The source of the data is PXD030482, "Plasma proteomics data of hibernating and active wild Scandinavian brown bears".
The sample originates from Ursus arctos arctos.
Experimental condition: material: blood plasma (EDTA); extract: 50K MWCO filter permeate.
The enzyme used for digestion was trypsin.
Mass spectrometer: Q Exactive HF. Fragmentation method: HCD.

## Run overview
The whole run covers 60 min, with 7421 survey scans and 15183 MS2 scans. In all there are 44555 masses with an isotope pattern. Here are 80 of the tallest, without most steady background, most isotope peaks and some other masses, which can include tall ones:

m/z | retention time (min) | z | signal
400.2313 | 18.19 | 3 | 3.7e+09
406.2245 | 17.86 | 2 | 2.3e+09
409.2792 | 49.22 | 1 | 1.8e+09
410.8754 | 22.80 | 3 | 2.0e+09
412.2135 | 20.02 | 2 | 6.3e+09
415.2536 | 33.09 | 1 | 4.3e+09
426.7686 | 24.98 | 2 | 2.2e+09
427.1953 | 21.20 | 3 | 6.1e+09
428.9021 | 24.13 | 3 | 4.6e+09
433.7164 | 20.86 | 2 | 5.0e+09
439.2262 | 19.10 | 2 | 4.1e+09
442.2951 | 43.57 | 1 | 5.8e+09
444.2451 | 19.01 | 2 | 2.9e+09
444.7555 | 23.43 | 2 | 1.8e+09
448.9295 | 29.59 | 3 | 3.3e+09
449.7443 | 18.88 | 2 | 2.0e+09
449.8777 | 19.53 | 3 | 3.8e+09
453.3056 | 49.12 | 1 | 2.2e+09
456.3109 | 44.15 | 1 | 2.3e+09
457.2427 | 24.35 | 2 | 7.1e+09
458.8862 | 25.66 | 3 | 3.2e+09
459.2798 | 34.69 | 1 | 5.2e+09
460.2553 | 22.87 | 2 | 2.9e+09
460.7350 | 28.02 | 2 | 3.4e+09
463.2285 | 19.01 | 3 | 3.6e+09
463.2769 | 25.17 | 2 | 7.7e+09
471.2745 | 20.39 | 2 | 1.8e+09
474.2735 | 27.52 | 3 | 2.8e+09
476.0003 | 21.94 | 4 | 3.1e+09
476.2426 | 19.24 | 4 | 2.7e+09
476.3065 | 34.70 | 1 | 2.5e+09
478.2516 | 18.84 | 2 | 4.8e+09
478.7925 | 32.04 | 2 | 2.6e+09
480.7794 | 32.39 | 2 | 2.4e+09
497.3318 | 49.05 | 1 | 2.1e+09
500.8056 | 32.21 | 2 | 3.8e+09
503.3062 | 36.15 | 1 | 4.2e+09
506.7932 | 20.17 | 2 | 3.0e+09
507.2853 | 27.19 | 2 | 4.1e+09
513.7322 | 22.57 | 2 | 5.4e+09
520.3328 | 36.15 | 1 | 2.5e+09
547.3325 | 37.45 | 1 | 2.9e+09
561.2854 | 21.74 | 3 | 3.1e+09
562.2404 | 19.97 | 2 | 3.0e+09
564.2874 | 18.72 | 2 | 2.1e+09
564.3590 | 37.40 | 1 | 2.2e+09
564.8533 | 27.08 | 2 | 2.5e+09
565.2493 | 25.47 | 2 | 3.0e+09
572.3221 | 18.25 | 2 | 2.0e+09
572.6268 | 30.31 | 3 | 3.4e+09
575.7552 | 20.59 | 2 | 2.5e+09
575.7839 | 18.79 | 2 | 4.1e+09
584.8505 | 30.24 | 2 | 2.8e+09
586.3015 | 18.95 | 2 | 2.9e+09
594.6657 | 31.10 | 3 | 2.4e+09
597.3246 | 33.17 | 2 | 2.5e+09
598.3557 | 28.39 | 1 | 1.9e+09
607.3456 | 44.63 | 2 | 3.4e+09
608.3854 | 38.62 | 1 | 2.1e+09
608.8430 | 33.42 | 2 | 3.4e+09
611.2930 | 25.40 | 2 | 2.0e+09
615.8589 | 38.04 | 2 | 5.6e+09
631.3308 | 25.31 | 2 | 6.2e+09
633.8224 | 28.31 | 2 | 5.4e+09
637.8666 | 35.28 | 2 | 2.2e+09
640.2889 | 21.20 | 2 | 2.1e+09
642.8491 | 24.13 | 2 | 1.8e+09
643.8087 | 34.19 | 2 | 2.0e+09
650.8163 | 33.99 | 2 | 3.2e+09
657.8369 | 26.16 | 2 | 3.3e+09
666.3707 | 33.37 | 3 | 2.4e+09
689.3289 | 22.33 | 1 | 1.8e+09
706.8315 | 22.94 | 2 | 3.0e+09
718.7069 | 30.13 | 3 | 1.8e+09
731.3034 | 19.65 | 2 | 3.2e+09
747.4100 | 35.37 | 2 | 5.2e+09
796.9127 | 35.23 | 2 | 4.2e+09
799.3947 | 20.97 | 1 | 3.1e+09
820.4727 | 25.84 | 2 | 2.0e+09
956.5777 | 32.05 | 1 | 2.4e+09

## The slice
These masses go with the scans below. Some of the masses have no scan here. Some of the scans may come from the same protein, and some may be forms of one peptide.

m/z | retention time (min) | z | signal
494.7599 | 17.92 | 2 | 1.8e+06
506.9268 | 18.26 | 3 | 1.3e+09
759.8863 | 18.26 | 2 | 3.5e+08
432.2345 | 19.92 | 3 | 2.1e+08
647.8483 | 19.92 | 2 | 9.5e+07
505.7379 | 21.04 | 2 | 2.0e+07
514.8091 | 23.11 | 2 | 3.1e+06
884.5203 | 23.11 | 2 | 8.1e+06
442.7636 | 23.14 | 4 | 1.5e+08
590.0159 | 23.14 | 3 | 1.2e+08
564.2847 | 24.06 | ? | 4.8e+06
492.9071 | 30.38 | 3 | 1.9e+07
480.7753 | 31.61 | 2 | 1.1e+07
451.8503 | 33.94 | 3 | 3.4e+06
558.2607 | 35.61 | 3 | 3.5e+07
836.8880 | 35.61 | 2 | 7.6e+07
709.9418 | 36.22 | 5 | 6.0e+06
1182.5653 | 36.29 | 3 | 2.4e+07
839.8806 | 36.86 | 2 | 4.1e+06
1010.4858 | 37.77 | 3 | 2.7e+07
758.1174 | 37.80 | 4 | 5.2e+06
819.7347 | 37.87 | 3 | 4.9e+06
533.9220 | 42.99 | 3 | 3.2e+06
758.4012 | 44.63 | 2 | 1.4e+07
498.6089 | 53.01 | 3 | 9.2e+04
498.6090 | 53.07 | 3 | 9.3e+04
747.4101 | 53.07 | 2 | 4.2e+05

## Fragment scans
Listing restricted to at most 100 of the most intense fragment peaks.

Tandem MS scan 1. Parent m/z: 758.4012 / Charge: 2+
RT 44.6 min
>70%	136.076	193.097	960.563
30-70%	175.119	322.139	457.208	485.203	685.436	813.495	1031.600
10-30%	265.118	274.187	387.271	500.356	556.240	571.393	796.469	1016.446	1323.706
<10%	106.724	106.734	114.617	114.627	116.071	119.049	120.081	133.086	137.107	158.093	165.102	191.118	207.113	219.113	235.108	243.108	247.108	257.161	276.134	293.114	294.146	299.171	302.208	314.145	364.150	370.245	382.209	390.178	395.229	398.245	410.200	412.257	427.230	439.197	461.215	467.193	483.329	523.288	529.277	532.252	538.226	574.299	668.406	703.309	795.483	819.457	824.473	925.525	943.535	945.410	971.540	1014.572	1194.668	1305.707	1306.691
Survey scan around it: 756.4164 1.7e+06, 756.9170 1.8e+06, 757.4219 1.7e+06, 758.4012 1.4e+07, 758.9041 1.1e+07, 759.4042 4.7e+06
Assignment: no reliable match

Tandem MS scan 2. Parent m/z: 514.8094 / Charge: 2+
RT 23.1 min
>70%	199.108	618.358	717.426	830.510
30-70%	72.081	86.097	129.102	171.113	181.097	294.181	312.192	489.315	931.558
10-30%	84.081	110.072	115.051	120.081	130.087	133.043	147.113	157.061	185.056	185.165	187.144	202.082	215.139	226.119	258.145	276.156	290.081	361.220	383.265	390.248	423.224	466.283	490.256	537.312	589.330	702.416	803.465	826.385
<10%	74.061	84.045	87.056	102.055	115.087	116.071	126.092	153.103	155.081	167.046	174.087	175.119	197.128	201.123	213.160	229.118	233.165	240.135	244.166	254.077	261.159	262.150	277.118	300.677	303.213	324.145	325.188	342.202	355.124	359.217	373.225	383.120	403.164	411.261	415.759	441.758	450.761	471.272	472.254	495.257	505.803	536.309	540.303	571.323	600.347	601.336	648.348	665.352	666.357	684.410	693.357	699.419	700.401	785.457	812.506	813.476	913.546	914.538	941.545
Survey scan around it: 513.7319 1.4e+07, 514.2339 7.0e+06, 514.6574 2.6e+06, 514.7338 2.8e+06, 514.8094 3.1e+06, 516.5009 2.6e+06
Assignment: PTLVEVSRK
Chance of being right: 99%
Next best: none found
Fragment matches:
72.08,imm V
74.06,imm T
84.05,imm E-H2O
84.08,imm K-NH3
86.10,imm L/I
102.06,imm E
129.10,y1-H2O+
130.09,y1-NH3+
147.11,y1+
171.11,a2+
181.10,b2-H2O+
185.17,internal-LV-CO
187.14,internal-TL-CO
197.13,internal-TL-H2O
199.11,b2+
201.12,internal-VE-CO
213.16,internal-LV
215.14,internal-TL
229.12,internal-VE
294.18,b3-H2O+
300.68,y5-H2O++
303.21,y2+
312.19,b3+
342.20,internal-LVE
359.22,y6++
383.27,a4+
390.25,y3+
411.26,b4+
415.76,y7++
441.76,b8++
466.28,y8++
472.25,internal-EVSR
489.32,y4+
505.80,precursor-H2O++
540.30,b5+
600.35,y5-H2O+
601.34,y5-NH3+
618.36,y5+
699.42,y6-H2O+
700.40,y6-NH3+
717.43,y6+
812.51,y7-H2O+
813.48,y7-NH3+
830.51,y7+
913.55,y8-H2O+
914.54,y8-NH3+
931.56,y8+

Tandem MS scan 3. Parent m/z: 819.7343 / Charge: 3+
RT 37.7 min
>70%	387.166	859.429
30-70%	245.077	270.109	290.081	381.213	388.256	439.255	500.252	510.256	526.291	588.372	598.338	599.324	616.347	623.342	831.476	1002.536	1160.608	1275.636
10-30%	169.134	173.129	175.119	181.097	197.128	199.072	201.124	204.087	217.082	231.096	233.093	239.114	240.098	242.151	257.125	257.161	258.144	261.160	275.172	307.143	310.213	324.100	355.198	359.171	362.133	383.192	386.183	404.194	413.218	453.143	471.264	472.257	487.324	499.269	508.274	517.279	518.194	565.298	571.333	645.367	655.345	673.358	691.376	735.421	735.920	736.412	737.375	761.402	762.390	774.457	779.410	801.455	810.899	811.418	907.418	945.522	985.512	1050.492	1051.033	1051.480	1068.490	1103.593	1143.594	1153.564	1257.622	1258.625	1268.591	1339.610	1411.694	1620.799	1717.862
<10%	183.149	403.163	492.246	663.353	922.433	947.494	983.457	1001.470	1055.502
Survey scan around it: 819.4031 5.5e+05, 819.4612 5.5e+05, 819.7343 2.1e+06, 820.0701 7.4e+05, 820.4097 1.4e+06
Assignment: QQFLVYC(+57.02)EIDGTGNGWTVLQK as its M+1 isotope
Chance of being right: 90%
Next best: none found
Fragment matches:
173.13,internal-TV-CO
201.12,internal-TV
239.11,b2-H2O+
240.10,b2-NH3+
242.15,internal-LQ
257.13,b2+
257.16,y2-H2O+
258.14,y2-NH3+
261.16,internal-FL
275.17,y2+
290.08,internal-C(+57.02)E
324.10,internal-YC(+57.02)
386.18,b3-H2O+
387.17,b3-NH3+
388.26,y3+
403.16,internal-C(+57.02)EI
404.19,b3+
453.14,internal-YC(+57.02)E
487.32,y4+
499.27,b4-H2O+
500.25,b4-NH3+
517.28,b4+
518.19,internal-C(+57.02)EID
588.37,y5+
598.34,b5-H2O+
599.32,b5-NH3+
616.35,b5+
761.40,b6-H2O+
762.39,b6-NH3+
774.46,y6+
779.41,b6+
831.48,y7+
945.52,y8+
985.51,y9-NH3+
1002.54,y9+
1068.49,b8+
1103.59,y10+
1143.59,y11-NH3+
1160.61,y11+
1257.62,y12-H2O+
1258.63,y12-H2O+ 13C
1275.64,y12+

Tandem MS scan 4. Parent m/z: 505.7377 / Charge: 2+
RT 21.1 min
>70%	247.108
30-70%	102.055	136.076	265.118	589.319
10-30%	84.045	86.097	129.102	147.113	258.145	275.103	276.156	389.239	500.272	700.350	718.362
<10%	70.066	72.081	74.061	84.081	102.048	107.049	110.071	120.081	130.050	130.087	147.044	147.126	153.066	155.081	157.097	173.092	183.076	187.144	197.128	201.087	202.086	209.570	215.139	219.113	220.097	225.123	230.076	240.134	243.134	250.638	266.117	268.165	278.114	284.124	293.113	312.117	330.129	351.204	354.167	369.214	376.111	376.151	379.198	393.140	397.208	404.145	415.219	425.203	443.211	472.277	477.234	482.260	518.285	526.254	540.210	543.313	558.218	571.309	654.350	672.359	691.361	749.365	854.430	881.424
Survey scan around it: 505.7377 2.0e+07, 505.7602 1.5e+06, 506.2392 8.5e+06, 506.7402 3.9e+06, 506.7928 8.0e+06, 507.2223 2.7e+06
Assignment: EYEAT(+27.99)LEK
Chance of being right: 90%
Next best: none found
Fragment matches:
84.05,imm E-H2O
84.08,imm K-NH3
86.10,imm L/I
102.06,a1+
129.10,y1-H2O+
130.09,y1-NH3+
136.08,imm Y
147.11,y1+
173.09,internal-EA-CO
183.08,internal-EA-H2O
201.09,internal-EA
215.14,internal-T(+27.99)L-CO
225.12,internal-T(+27.99)L-H2O
243.13,internal-T(+27.99)L
250.64,y4-H2O++
258.15,y2-H2O+
265.12,a2+
275.10,b2-H2O+
276.16,y2+
293.11,b2+
312.12,internal-EAT(+27.99)-H2O
330.13,internal-EAT(+27.99)
389.24,y3+
404.15,b3-H2O+
443.21,internal-EAT(+27.99)L
500.27,y4-H2O+
518.29,y4+
571.31,y5-H2O+
589.32,y5+
700.35,y6-H2O+
718.36,y6+
881.42,y7+

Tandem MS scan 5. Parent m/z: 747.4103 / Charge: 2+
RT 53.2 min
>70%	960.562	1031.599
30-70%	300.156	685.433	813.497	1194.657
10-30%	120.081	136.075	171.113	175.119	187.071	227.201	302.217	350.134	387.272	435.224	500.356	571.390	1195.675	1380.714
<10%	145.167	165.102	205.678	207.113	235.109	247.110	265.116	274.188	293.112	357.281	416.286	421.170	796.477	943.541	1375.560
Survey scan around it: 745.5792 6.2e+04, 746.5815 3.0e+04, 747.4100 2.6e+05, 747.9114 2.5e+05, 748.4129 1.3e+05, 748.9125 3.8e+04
Assignment: LGEYAFQNALLVR
Chance of being right: 99%
Next best: none found
Fragment matches:
120.08,imm F
136.08,imm Y
171.11,b2+
175.12,y1+
187.07,internal-GE
207.11,internal-YA-CO
235.11,internal-YA
265.12,internal-EY-CO
274.19,y2+
293.11,internal-EY
300.16,b3+
350.13,internal-GEY
387.27,y3+
421.17,internal-GEYA
500.36,y4+
571.39,y5+
685.43,y6+
813.50,y7+
943.54,y8-NH3+
960.56,y8+
1031.60,y9+
1194.66,y10+
1380.71,y12+

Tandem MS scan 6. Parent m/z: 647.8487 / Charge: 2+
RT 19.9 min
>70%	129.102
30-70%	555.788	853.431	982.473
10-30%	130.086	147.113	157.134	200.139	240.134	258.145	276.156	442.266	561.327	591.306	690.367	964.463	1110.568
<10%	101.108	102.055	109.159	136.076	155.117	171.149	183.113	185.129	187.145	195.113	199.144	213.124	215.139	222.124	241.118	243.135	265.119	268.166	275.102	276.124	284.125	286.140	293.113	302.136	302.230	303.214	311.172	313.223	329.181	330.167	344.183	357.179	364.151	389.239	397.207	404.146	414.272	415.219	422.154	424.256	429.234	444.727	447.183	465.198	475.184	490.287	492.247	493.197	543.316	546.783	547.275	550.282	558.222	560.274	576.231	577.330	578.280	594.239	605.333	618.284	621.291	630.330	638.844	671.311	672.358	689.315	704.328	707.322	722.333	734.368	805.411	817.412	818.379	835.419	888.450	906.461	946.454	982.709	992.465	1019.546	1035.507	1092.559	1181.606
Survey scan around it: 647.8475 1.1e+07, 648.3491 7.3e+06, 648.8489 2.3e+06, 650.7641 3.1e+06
Relative to scan 4, the neutral mass is about 284.22 Da heavier. Shared peaks include that scan's y1+, y2+ and y3+.
Assignment: LAKEYEATLEK
Chance of being right: 99%
Next best: none found
Fragment matches:
101.11,imm K
102.06,imm E
129.10,y1-H2O+
130.09,y1-NH3+
136.08,imm Y
147.11,y1+
157.13,a2+
185.13,b2+
187.15,internal-TL-CO
200.14,internal-AK
215.14,internal-TL
243.14,internal-LE
258.15,y2-H2O+
265.12,internal-EY-CO
275.10,internal-EY-H2O
276.16,y2+
284.13,internal-EAT-H2O
293.11,internal-EY
302.14,internal-EAT
311.17,internal-AKE-H2O
313.22,b3+
329.18,internal-AKE
344.18,internal-TLE
364.15,internal-YEA
389.24,y3+
404.15,internal-EYE-H2O
414.27,a4+
415.22,internal-EATL
422.15,internal-EYE
424.26,b4-H2O+
442.27,b4+
444.73,b8-H2O++
465.20,internal-YEAT
490.29,y4+
492.25,internal-AKEY
493.20,internal-EYEA
543.32,y5-H2O+
546.78,y9-H2O++
547.28,y9-NH3++
555.79,y9++
561.33,y5+
591.31,y10++
605.33,b5+
638.84,precursor-H2O++
672.36,y6-H2O+
690.37,y6+
734.37,b6+
805.41,b7+
835.42,y7-H2O+
853.43,y7+
888.45,b8-H2O+
906.46,b8+
964.46,y8-H2O+
982.47,y8+
1019.55,b9+
1092.56,y9-H2O+
1110.57,y9+
1181.61,y10+

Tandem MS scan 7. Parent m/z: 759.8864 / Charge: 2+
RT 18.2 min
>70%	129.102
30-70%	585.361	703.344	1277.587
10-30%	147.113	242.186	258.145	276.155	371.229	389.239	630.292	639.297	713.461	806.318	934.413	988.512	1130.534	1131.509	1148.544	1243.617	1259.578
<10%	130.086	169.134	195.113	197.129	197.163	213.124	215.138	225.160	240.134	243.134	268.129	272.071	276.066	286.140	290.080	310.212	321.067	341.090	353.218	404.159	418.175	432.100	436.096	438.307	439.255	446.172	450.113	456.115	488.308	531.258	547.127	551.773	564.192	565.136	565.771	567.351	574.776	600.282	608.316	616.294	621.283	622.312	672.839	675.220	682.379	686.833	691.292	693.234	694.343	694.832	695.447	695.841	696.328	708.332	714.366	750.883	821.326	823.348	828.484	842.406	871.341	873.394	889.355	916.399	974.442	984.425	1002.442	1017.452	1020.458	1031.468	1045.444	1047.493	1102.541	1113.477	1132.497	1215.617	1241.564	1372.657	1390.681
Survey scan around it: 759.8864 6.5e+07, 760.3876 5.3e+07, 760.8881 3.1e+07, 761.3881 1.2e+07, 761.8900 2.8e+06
Assignment: LKEC(+57.02)C(+57.02)DKPVLEK
Chance of being right: 99%
Next best: none found
Fragment matches:
129.10,y1-H2O+
130.09,y1-NH3+
147.11,y1+
169.13,internal-PV-CO
197.13,internal-PV
215.14,internal-LE-CO
225.16,b2-NH3+
242.19,b2+
243.13,internal-LE
258.15,y2-H2O+
272.07,internal-EC(+57.02)-H2O
276.07,internal-C(+57.02)D
276.16,y2+
290.08,internal-EC(+57.02)
310.21,internal-PVL
321.07,internal-C(+57.02)C(+57.02)
353.22,b3-H2O+
371.23,b3+
389.24,y3+
404.16,internal-C(+57.02)DK
418.18,internal-KEC(+57.02)
432.10,internal-EC(+57.02)C(+57.02)-H2O
436.10,internal-C(+57.02)C(+57.02)D
438.31,internal-KPVL
439.26,internal-PVLE
450.11,internal-EC(+57.02)C(+57.02)
488.31,y4+
531.26,b4+
564.19,internal-C(+57.02)C(+57.02)DK
565.14,internal-EC(+57.02)C(+57.02)D
565.77,b9++
567.35,y5-H2O+
574.78,y9++
585.36,y5+
622.31,b10++
630.29,y10-H2O++
639.30,y10++
686.83,b11++
691.29,b5+
694.34,y11-H2O++
694.83,y11-NH3++
695.45,y6-H2O+
703.34,y11++
713.46,y6+
750.88,precursor-H2O++
806.32,b6+
828.48,y7+
916.40,b7-H2O+
934.41,b7+
988.51,y8+
1031.47,b8+
1102.54,a9+
1130.53,b9+
1131.51,y9-NH3+
1148.54,y9+
1215.62,a10+
1243.62,b10+
1259.58,y10-H2O+
1277.59,y10+
1372.66,b11+

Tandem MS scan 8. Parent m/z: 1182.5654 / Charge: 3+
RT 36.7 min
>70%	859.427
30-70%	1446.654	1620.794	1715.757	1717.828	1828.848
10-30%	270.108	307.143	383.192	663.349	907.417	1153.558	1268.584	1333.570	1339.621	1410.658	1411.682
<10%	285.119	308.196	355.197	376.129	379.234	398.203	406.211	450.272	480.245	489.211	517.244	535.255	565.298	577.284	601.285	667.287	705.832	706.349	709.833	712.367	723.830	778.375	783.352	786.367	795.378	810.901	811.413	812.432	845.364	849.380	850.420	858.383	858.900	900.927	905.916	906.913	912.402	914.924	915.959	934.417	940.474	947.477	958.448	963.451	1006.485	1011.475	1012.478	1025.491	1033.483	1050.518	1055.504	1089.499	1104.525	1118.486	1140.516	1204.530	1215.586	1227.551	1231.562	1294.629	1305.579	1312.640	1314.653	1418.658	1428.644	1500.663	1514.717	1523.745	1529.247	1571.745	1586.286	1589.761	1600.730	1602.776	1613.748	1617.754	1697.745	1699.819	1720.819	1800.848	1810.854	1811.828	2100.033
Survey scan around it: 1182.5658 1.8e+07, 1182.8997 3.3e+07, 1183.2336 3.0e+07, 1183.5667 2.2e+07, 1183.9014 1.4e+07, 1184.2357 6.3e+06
Assignment: SQC(+57.02)LSEVERDELPGDLPPLAADFVEDKEVC(+57.02)K
Chance of being right: 99%
Next best: none found
Fragment matches:
270.11,internal-PGD
307.14,y2+
308.20,internal-LPP
376.13,b3+
379.23,internal-PPLA
383.19,internal-LPGD
406.21,y3+
450.27,internal-PPLAA
480.25,internal-PGDLP
489.21,b4+
517.24,y4-H2O+
535.26,y4+
565.30,internal-PPLAAD
577.28,y9++
663.35,y5+
667.29,b11++
705.83,y12++
723.83,b12++
778.38,y6+
810.90,y14++
849.38,b15-H2O++
850.42,y15-H2O++
858.38,b15++
859.43,y15++
905.92,b16-H2O++
907.42,y7+
914.92,b16++
963.45,b17++
1006.49,y8+
1050.52,y19++
1089.50,b9+
1153.56,y9+
1204.53,b10+
1268.58,y10+
1305.58,a11+
1333.57,b11+
1339.62,y11+
1410.66,y12+
1418.66,a12+
1428.64,b12-H2O+
1446.65,b12+
1523.75,y13+
1529.25,y27++
1600.73,b14+
1602.78,y14-H2O+
1620.79,y14+
1697.75,b15-H2O+
1715.76,b15+
1720.82,y30-H2O++
1800.85,a16+
1811.83,b16-NH3+
1828.85,b16+
2100.03,y19+

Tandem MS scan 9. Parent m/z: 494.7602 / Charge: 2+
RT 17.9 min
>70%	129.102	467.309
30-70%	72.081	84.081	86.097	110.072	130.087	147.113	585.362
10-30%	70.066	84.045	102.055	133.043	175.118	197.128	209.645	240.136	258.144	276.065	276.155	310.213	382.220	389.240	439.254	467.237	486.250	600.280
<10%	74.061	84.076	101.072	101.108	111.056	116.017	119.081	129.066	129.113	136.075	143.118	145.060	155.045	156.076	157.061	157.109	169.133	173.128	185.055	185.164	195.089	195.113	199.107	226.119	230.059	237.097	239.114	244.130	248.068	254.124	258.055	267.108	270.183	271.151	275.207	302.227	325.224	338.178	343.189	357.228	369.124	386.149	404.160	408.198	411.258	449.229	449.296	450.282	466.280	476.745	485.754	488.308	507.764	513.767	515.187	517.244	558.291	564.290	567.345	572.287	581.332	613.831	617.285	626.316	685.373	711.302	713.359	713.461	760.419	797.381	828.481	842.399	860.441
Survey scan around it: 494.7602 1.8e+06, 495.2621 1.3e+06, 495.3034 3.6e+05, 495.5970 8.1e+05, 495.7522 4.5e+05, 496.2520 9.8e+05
Relative to scan 7, this peptide measures about 530.25 Da lighter. Shared peaks include scan 7's y1+, y2+, y3+, y4+, y5+, y6+ and y7+. Shifted by that mass: scan 7's b6+ to 276.07 (b2+ here), b7+ to 404.16 (b3+ here), b9+ to 600.28 (b5+ here), b10+ to 713.36 (b6+ here), b11+ to 842.40 (b7+ here).
Assignment: C(+57.02)DKPVLEK
Chance of being right: 99%
Next best: none found
Fragment matches:
70.07,imm P
72.08,imm V
84.05,imm E-H2O
84.08,imm K-NH3
86.10,imm L/I
101.11,imm K
102.06,imm E
129.10,y1-H2O+
130.09,y1-NH3+
133.04,a1+
147.11,y1+
248.07,a2+
258.06,b2-H2O+
258.14,y2-H2O+
276.07,b2+
276.16,y2+
310.21,internal-PVL
325.22,internal-KPV
357.23,y6++
386.15,b3-H2O+
389.24,y3+
404.16,b3+
439.25,internal-PVLE
485.75,precursor-H2O++
486.25,precursor-NH3++
488.31,y4+
567.35,y5-H2O+
572.29,a5+
585.36,y5+
600.28,b5+
685.37,a6+
713.36,b6+
713.46,y6+
828.48,y7+
842.40,b7+

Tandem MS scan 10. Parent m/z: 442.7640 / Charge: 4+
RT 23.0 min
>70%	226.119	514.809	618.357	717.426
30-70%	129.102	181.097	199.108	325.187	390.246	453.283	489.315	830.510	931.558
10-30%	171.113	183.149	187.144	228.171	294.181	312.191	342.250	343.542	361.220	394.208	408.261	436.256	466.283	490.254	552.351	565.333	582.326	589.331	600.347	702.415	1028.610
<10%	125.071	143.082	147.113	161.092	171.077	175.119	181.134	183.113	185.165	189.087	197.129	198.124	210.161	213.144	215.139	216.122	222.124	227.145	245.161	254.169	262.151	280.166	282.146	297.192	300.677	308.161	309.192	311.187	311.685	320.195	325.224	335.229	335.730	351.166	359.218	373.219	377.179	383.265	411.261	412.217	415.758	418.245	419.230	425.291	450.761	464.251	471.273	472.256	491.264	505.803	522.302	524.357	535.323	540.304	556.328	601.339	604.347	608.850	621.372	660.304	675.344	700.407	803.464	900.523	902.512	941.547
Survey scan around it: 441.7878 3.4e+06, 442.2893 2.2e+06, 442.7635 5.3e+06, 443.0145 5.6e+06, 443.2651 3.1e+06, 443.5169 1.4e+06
Against scan 2, this peptide measures about 739.42 Da heavier. The two peak together, so the shorter may have broken off the longer in the ion source. Recurring here: scan 2's y4+, y5+, y6+, y6++, y7+, y7++, y8+ and y8++.
Assignment: KVPQVSTPTLVEVSRK
Chance of being right: 99%
Next best: none found
Fragment matches:
129.10,y1-H2O+
147.11,y1+
161.09,internal-ST-CO
171.08,internal-ST-H2O
171.11,internal-TP-CO
181.10,internal-TP-H2O
187.14,internal-TL-CO
189.09,internal-ST
197.13,internal-VP
198.12,internal-PQ-CO
199.11,internal-TP
210.16,b2-H2O+
215.14,internal-TL
226.12,internal-PQ
227.15,b4++
228.17,b2+
245.16,y4++
294.18,internal-PTL-H2O
300.68,y5-H2O++
311.19,y8+++
311.69,b6-NH3++
312.19,internal-PTL
320.20,b6++
325.19,internal-VPQ
325.22,b3+
343.54,y9+++
359.22,y6++
373.22,y3-NH3+
390.25,y3+
411.26,internal-PTLV
412.22,internal-PQVS
415.76,y7++
425.29,a4+
436.26,b4-NH3+
453.28,b4+
466.28,y8++
489.32,y4+
505.80,y9-H2O++
514.81,y9++
524.36,a5+
535.32,b5-NH3+
540.30,internal-PTLVE
552.35,b5+
556.33,y10-H2O++
565.33,y10++
600.35,y5-H2O+
608.85,y11++
618.36,y5+
621.37,b6-H2O+
717.43,y6+
830.51,y7+
931.56,y8+
1028.61,y9+

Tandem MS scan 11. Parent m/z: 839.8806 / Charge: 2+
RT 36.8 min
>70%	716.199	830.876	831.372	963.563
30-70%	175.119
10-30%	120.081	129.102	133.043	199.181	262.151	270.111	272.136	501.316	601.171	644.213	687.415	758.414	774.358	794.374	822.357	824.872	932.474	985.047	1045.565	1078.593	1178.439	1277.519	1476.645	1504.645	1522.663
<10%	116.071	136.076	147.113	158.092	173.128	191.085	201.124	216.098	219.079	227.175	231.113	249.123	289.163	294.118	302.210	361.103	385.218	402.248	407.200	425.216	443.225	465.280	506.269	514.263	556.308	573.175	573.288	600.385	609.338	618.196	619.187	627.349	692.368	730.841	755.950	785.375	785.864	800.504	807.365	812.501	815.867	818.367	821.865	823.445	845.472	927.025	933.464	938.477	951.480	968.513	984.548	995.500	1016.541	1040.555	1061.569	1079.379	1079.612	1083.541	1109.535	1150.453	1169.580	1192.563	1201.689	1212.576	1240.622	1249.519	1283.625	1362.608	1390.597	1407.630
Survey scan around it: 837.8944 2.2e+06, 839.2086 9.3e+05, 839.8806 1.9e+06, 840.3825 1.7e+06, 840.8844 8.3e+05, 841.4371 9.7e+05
Assignment: MSC(+57.02)AEDYLSVVLNR with a sodium ion in place of a proton (+21.982 Da); the site is not settled
Chance of being right: 90%
Next best: none found
Fragment matches:
133.04,imm C(cam)
136.08,imm Y
158.09,y1-NH3+
173.13,internal-LS-CO
175.12,y1+
191.09,a2+
201.12,internal-LS
219.08,b2+
272.14,y2-NH3+
289.16,y2+
361.10,b3-H2O+
385.22,y3-NH3+
402.25,y3+
501.32,y4+
573.18,a5+
600.39,y5+
601.17,b5+
687.42,y6+
716.20,b6+
730.84,y12++
774.36,y13++
800.50,y7+
830.88,precursor-H2O++
831.37,precursor-NH3++
963.56,y8+
1061.57,y9-NH3+
1078.59,y9+
1079.38,b9+
1150.45,a10+
1178.44,b10+
1212.58,y10-NH3+
1249.52,a11+
1277.52,b11+
1283.63,y11-NH3+
1362.61,a12+
1390.60,b12+
1476.65,a13+
1504.65,b13+

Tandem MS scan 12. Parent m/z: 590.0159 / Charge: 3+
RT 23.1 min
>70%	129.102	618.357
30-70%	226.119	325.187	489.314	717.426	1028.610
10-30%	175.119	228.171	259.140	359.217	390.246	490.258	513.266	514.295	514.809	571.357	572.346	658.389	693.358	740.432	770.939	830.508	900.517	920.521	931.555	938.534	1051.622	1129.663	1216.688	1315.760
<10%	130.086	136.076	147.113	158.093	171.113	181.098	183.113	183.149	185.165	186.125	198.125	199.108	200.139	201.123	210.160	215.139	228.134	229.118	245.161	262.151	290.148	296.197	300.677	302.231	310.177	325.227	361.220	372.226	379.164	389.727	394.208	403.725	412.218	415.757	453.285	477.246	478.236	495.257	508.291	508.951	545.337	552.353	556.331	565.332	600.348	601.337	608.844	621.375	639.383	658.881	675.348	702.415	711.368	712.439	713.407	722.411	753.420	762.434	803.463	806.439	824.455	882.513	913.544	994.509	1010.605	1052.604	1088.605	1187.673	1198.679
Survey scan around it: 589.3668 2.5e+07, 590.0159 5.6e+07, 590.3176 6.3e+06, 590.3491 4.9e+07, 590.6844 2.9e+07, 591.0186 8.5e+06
Same neutral mass as scan 10, at another charge and at about the same time. Recurring here: scan 10's y6++, y7+, y7++, y8+, y9+, y9++, y10++ and y11++.
Assignment: KVPQVSTPTLVEVSRK
Chance of being right: 99%
Next best: none found
Fragment matches:
129.10,y1-H2O+
130.09,y1-NH3+
147.11,y1+
171.11,internal-TP-CO
181.10,internal-TP-H2O
198.13,internal-PQ-CO
199.11,internal-TP
200.14,internal-QV-CO
201.12,internal-VE-CO
210.16,b2-H2O+
215.14,internal-TL
226.12,internal-PQ
228.13,internal-QV
228.17,b2+
229.12,internal-VE
245.16,y4++
300.68,y5-H2O++
325.19,internal-VPQ
325.23,b3+
359.22,y6++
390.25,y3+
412.22,internal-PQVS
415.76,y7++
453.29,b4+
489.31,y4+
513.27,internal-PQVST
514.30,y14+++
514.81,y9++
552.35,b5+
556.33,y10-H2O++
565.33,y10++
600.35,y5-H2O+
601.34,y5-NH3+
608.84,y11++
618.36,y5+
621.38,b6-H2O+
639.38,b6+
658.39,y12++
712.44,a7+
713.41,y13-H2O++
717.43,y6+
722.41,y13++
740.43,b7+
762.43,y14-NH3++
770.94,y14++
830.51,y7+
913.54,y8-H2O+
920.52,b9-H2O+
931.56,y8+
938.53,b9+
1010.61,y9-H2O+
1028.61,y9+
1051.62,b10+
1129.66,y10+
1198.68,y11-H2O+
1216.69,y11+
1315.76,y12+

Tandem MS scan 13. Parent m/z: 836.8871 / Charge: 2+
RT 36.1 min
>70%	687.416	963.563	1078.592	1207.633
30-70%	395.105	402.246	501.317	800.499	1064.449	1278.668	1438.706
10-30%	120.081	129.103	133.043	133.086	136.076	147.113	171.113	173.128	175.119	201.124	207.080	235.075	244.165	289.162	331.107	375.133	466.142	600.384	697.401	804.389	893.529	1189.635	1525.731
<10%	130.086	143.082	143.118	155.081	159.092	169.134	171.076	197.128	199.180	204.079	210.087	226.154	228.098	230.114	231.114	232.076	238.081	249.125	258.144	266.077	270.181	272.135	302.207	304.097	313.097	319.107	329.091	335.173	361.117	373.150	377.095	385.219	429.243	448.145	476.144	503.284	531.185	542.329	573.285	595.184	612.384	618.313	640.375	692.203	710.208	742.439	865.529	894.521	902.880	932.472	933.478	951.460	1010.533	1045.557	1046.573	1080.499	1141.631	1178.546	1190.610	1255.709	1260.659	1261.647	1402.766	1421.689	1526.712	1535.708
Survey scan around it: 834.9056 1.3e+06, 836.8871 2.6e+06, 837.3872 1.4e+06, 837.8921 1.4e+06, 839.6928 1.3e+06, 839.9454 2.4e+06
Against scan 11, this peptide measures about 5.99 Da lighter. The peaks in common include scan 11's y2+, y3+, y4+, y5+, y6+, y7+, y8+ and y9+. Shifted by that mass: scan 11's b5+ to 595.18, b6+ to 710.21.
Assignment: M(+15.99)SC(+57.02)AEDYLSVVLNR
Chance of being right: 99%
Next best: none found
Fragment matches:
133.04,imm C(cam)
136.08,imm Y
171.08,b2-CH4SO+
173.13,internal-LS-CO
175.12,y1+
201.12,internal-LS
204.08,internal-C(+57.02)A-CO
207.08,a2+
232.08,internal-C(+57.02)A
235.08,b2+
272.14,y2-NH3+
289.16,y2+
319.11,internal-SC(+57.02)A
331.11,b3-CH4SO+
361.12,internal-C(+57.02)AE
377.10,b3-H2O+
385.22,y3-NH3+
395.11,b3+
402.25,y3+
466.14,b4+
476.14,internal-C(+57.02)AED
501.32,y4+
531.19,b5-CH4SO+
595.18,b5+
600.38,y5+
687.42,y6+
692.20,b6-H2O+
710.21,b6+
800.50,y7+
963.56,y8+
1078.59,y9+
1190.61,y10-NH3+
1207.63,y10+
1260.66,y11-H2O+
1261.65,y11-NH3+
1278.67,y11+
1438.71,y12+
1525.73,y13+

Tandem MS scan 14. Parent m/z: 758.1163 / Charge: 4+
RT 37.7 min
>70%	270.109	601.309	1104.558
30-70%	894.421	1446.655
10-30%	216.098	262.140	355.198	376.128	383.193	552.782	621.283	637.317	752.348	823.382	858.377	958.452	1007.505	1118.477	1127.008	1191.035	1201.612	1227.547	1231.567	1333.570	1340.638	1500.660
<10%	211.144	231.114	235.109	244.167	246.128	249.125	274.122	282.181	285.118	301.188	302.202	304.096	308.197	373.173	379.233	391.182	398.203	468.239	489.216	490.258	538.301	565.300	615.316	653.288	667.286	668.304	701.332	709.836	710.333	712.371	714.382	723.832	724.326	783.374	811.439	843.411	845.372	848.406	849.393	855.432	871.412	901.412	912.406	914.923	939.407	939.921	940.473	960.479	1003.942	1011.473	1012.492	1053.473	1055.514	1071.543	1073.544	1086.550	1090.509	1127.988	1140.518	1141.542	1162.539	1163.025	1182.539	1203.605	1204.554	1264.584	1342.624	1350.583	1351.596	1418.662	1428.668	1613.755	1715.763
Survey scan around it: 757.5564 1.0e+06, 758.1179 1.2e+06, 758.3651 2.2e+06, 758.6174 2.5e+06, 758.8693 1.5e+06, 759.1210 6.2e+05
Against scan 8, this peptide measures about 516.24 Da lighter. Shared peaks include scan 8's b4+, b11+, b11++, b12+, b12++, b15+, b15++ and b16++. Moved by the same mass: that scan's y6+ to 262.14 (y2+ here), y7+ to 391.18 (y3+ here), y9+ to 637.32 (y5+ here), y10+ to 752.35 (y6+ here), y11+ to 823.38 (y7+ here).
Assignment: SQC(+57.02)LSEVERDELPGDLPPLAADFVEDK
Chance of being right: 99%
Next best: none found
Fragment matches:
211.14,internal-LP
216.10,b2+
246.13,internal-C(+57.02)L-CO
262.14,y2+
270.11,internal-PGD
274.12,internal-C(+57.02)L
282.18,internal-PLA
308.20,internal-LPP
373.17,y3-H2O+
376.13,b3+
379.23,internal-PPLA
383.19,internal-LPGD
391.18,y3+
489.22,b4+
552.78,y10++
565.30,internal-PPLAAD
601.31,y11++
615.32,internal-PLAADF
637.32,y5+
667.29,b11++
723.83,b12++
752.35,y6+
823.38,y7+
858.38,b15++
894.42,y8+
914.92,b16++
1007.51,y9+
1086.55,y10-H2O+
1104.56,y10+
1201.61,y11+
1333.57,b11+
1418.66,a12+
1446.66,b12+
1715.76,b15+

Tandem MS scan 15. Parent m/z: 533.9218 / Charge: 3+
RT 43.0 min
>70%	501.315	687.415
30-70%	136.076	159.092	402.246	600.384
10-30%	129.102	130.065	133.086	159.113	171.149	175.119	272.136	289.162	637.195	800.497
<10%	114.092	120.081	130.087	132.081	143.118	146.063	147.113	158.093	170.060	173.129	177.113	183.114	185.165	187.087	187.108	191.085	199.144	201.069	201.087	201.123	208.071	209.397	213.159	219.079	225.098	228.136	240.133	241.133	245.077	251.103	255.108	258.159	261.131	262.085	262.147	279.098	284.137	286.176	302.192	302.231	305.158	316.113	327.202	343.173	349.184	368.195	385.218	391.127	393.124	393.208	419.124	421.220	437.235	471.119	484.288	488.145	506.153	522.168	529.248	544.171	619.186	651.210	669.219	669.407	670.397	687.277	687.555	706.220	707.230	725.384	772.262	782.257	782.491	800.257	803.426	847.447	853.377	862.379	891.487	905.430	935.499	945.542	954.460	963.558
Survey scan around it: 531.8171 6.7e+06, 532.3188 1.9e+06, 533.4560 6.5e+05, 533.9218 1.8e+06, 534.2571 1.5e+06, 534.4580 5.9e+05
Against scan 13, this peptide measures about 73.02 Da lighter. The peaks in common include scan 13's y1+, y2+, y3+, y4+, y5+, y6+, y7+ and y8+. Shifted by that mass: scan 13's b4+ to 393.12, b5+ to 522.17, b6+ to 637.20.
Assignment: MSCAEDYLSVVLNR
Chance of being right: 99%
Next best: none found
Fragment matches:
136.08,imm Y
158.09,y1-NH3+
159.11,internal-SV-CO
171.15,internal-VV-CO
173.13,internal-LS-CO
175.12,y1+
183.11,internal-LS-H2O
185.17,internal-VL-CO
187.11,internal-SV
191.09,a2+
199.14,internal-VV
201.07,b2-H2O+
201.09,internal-AE
201.12,internal-LS
213.16,internal-VL
219.08,b2+
228.14,internal-LN
245.08,internal-ED
251.10,internal-DY-CO
262.09,internal-SCA
272.14,y2-NH3+
279.10,internal-DY
286.18,internal-SVV
289.16,y2+
316.11,internal-AED
327.20,internal-VLN
385.22,y3-NH3+
391.13,internal-SCAE
393.12,b4+
402.25,y3+
419.12,internal-CAED
484.29,y4-NH3+
501.32,y4+
522.17,b5+
600.38,y5+
619.19,b6-H2O+
637.20,b6+
669.41,y6-H2O+
670.40,y6-NH3+
687.42,y6+
772.26,a7+
782.26,b7-H2O+
782.49,y7-H2O+
800.26,b7+
800.50,y7+
945.54,y8-H2O+
963.56,y8+

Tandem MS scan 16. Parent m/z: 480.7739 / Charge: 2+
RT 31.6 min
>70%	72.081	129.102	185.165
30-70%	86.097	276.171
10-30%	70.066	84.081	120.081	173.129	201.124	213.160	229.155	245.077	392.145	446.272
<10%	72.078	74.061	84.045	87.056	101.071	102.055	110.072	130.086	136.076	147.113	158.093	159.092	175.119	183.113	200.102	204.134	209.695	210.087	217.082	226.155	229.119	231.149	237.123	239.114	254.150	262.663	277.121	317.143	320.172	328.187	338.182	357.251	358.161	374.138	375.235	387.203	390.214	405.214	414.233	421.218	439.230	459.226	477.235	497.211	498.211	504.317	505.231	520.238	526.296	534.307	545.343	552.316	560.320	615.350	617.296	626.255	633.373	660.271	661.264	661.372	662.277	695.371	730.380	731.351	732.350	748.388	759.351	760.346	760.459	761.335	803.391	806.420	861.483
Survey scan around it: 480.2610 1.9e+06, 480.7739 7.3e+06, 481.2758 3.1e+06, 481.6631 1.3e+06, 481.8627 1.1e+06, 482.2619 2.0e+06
Assignment: VLDEFKPL
Chance of being right: 80%
Next best: none found
Fragment matches:
70.07,imm P
72.08,imm V
84.05,imm E-H2O
84.08,imm K-NH3
86.10,imm L/I
102.06,imm E
120.08,imm F
185.17,a2+
201.12,internal-LD-CO
213.16,b2+
217.08,internal-DE-CO
226.16,internal-KP
229.12,internal-LD
229.16,y2+
245.08,internal-DE
276.17,internal-FK
328.19,b3+
357.25,y3+
358.16,internal-LDE
387.20,internal-EFK-H2O
392.15,internal-DEF
405.21,internal-EFK
504.32,y4+
505.23,internal-LDEF
520.24,internal-DEFK
615.35,y5-H2O+
730.38,y6-H2O+
748.39,y6+

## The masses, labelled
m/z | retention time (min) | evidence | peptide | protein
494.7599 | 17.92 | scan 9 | C(+57.02)DKPVLEK | ALB
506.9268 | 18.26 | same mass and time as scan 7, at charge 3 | LKEC(+57.02)C(+57.02)DKPVLEK | ALB
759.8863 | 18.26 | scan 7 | LKEC(+57.02)C(+57.02)DKPVLEK | ALB
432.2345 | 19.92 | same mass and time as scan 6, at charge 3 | LAKEYEATLEK | ALB
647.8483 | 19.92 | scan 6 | LAKEYEATLEK | ALB
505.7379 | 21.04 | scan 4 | EYEAT(+27.99)LEK | ALB
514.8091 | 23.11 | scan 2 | PTLVEVSRK | ALB
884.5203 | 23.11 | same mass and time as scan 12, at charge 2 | KVPQVSTPTLVEVSRK | ALB
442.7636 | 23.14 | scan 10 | KVPQVSTPTLVEVSRK | ALB
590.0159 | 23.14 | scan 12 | KVPQVSTPTLVEVSRK | ALB
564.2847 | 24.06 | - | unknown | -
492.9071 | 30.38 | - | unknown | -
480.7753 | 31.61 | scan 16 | VLDEFKPL (uncertain) | ALB, if the peptide is right
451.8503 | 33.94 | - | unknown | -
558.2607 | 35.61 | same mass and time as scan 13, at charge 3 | M(+15.99)SC(+57.02)AEDYLSVVLNR | ALB
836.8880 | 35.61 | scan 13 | M(+15.99)SC(+57.02)AEDYLSVVLNR | ALB
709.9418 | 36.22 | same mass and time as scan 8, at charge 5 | SQC(+57.02)LSEVERDELPGDLPPLAADFVEDKEVC(+57.02)K | ALB
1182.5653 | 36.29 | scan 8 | SQC(+57.02)LSEVERDELPGDLPPLAADFVEDKEVC(+57.02)K | ALB
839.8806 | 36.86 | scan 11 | MSC(+57.02)AEDYLSVVLNR plus a sodium ion in place of a proton (+21.982 Da), site not determined | ALB
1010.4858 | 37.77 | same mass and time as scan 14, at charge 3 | SQC(+57.02)LSEVERDELPGDLPPLAADFVEDK | ALB
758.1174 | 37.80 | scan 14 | SQC(+57.02)LSEVERDELPGDLPPLAADFVEDK | ALB
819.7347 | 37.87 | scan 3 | QQFLVYC(+57.02)EIDGTGNGWTVLQK as its M+1 isotope | FGG
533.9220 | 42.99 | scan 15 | MSCAEDYLSVVLNR | ALB
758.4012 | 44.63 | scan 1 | unknown | -
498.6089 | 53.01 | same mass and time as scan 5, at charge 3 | LGEYAFQNALLVR | ALB
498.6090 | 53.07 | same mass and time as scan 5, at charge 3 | LGEYAFQNALLVR | ALB
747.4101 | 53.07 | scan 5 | LGEYAFQNALLVR | ALB

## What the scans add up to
- Scans 2, 4, 5, 6, 7, 8, 9, 10, 11, 12, 13, 14 and 15: 10 peptides of Albumin (ALB, A0A384C9B0, Ursus maritimus). These scans cover residues 299-341, 373-383, 422-434, 438-453 and 470-483 of its 608 residues. Scan 16 may belong here too.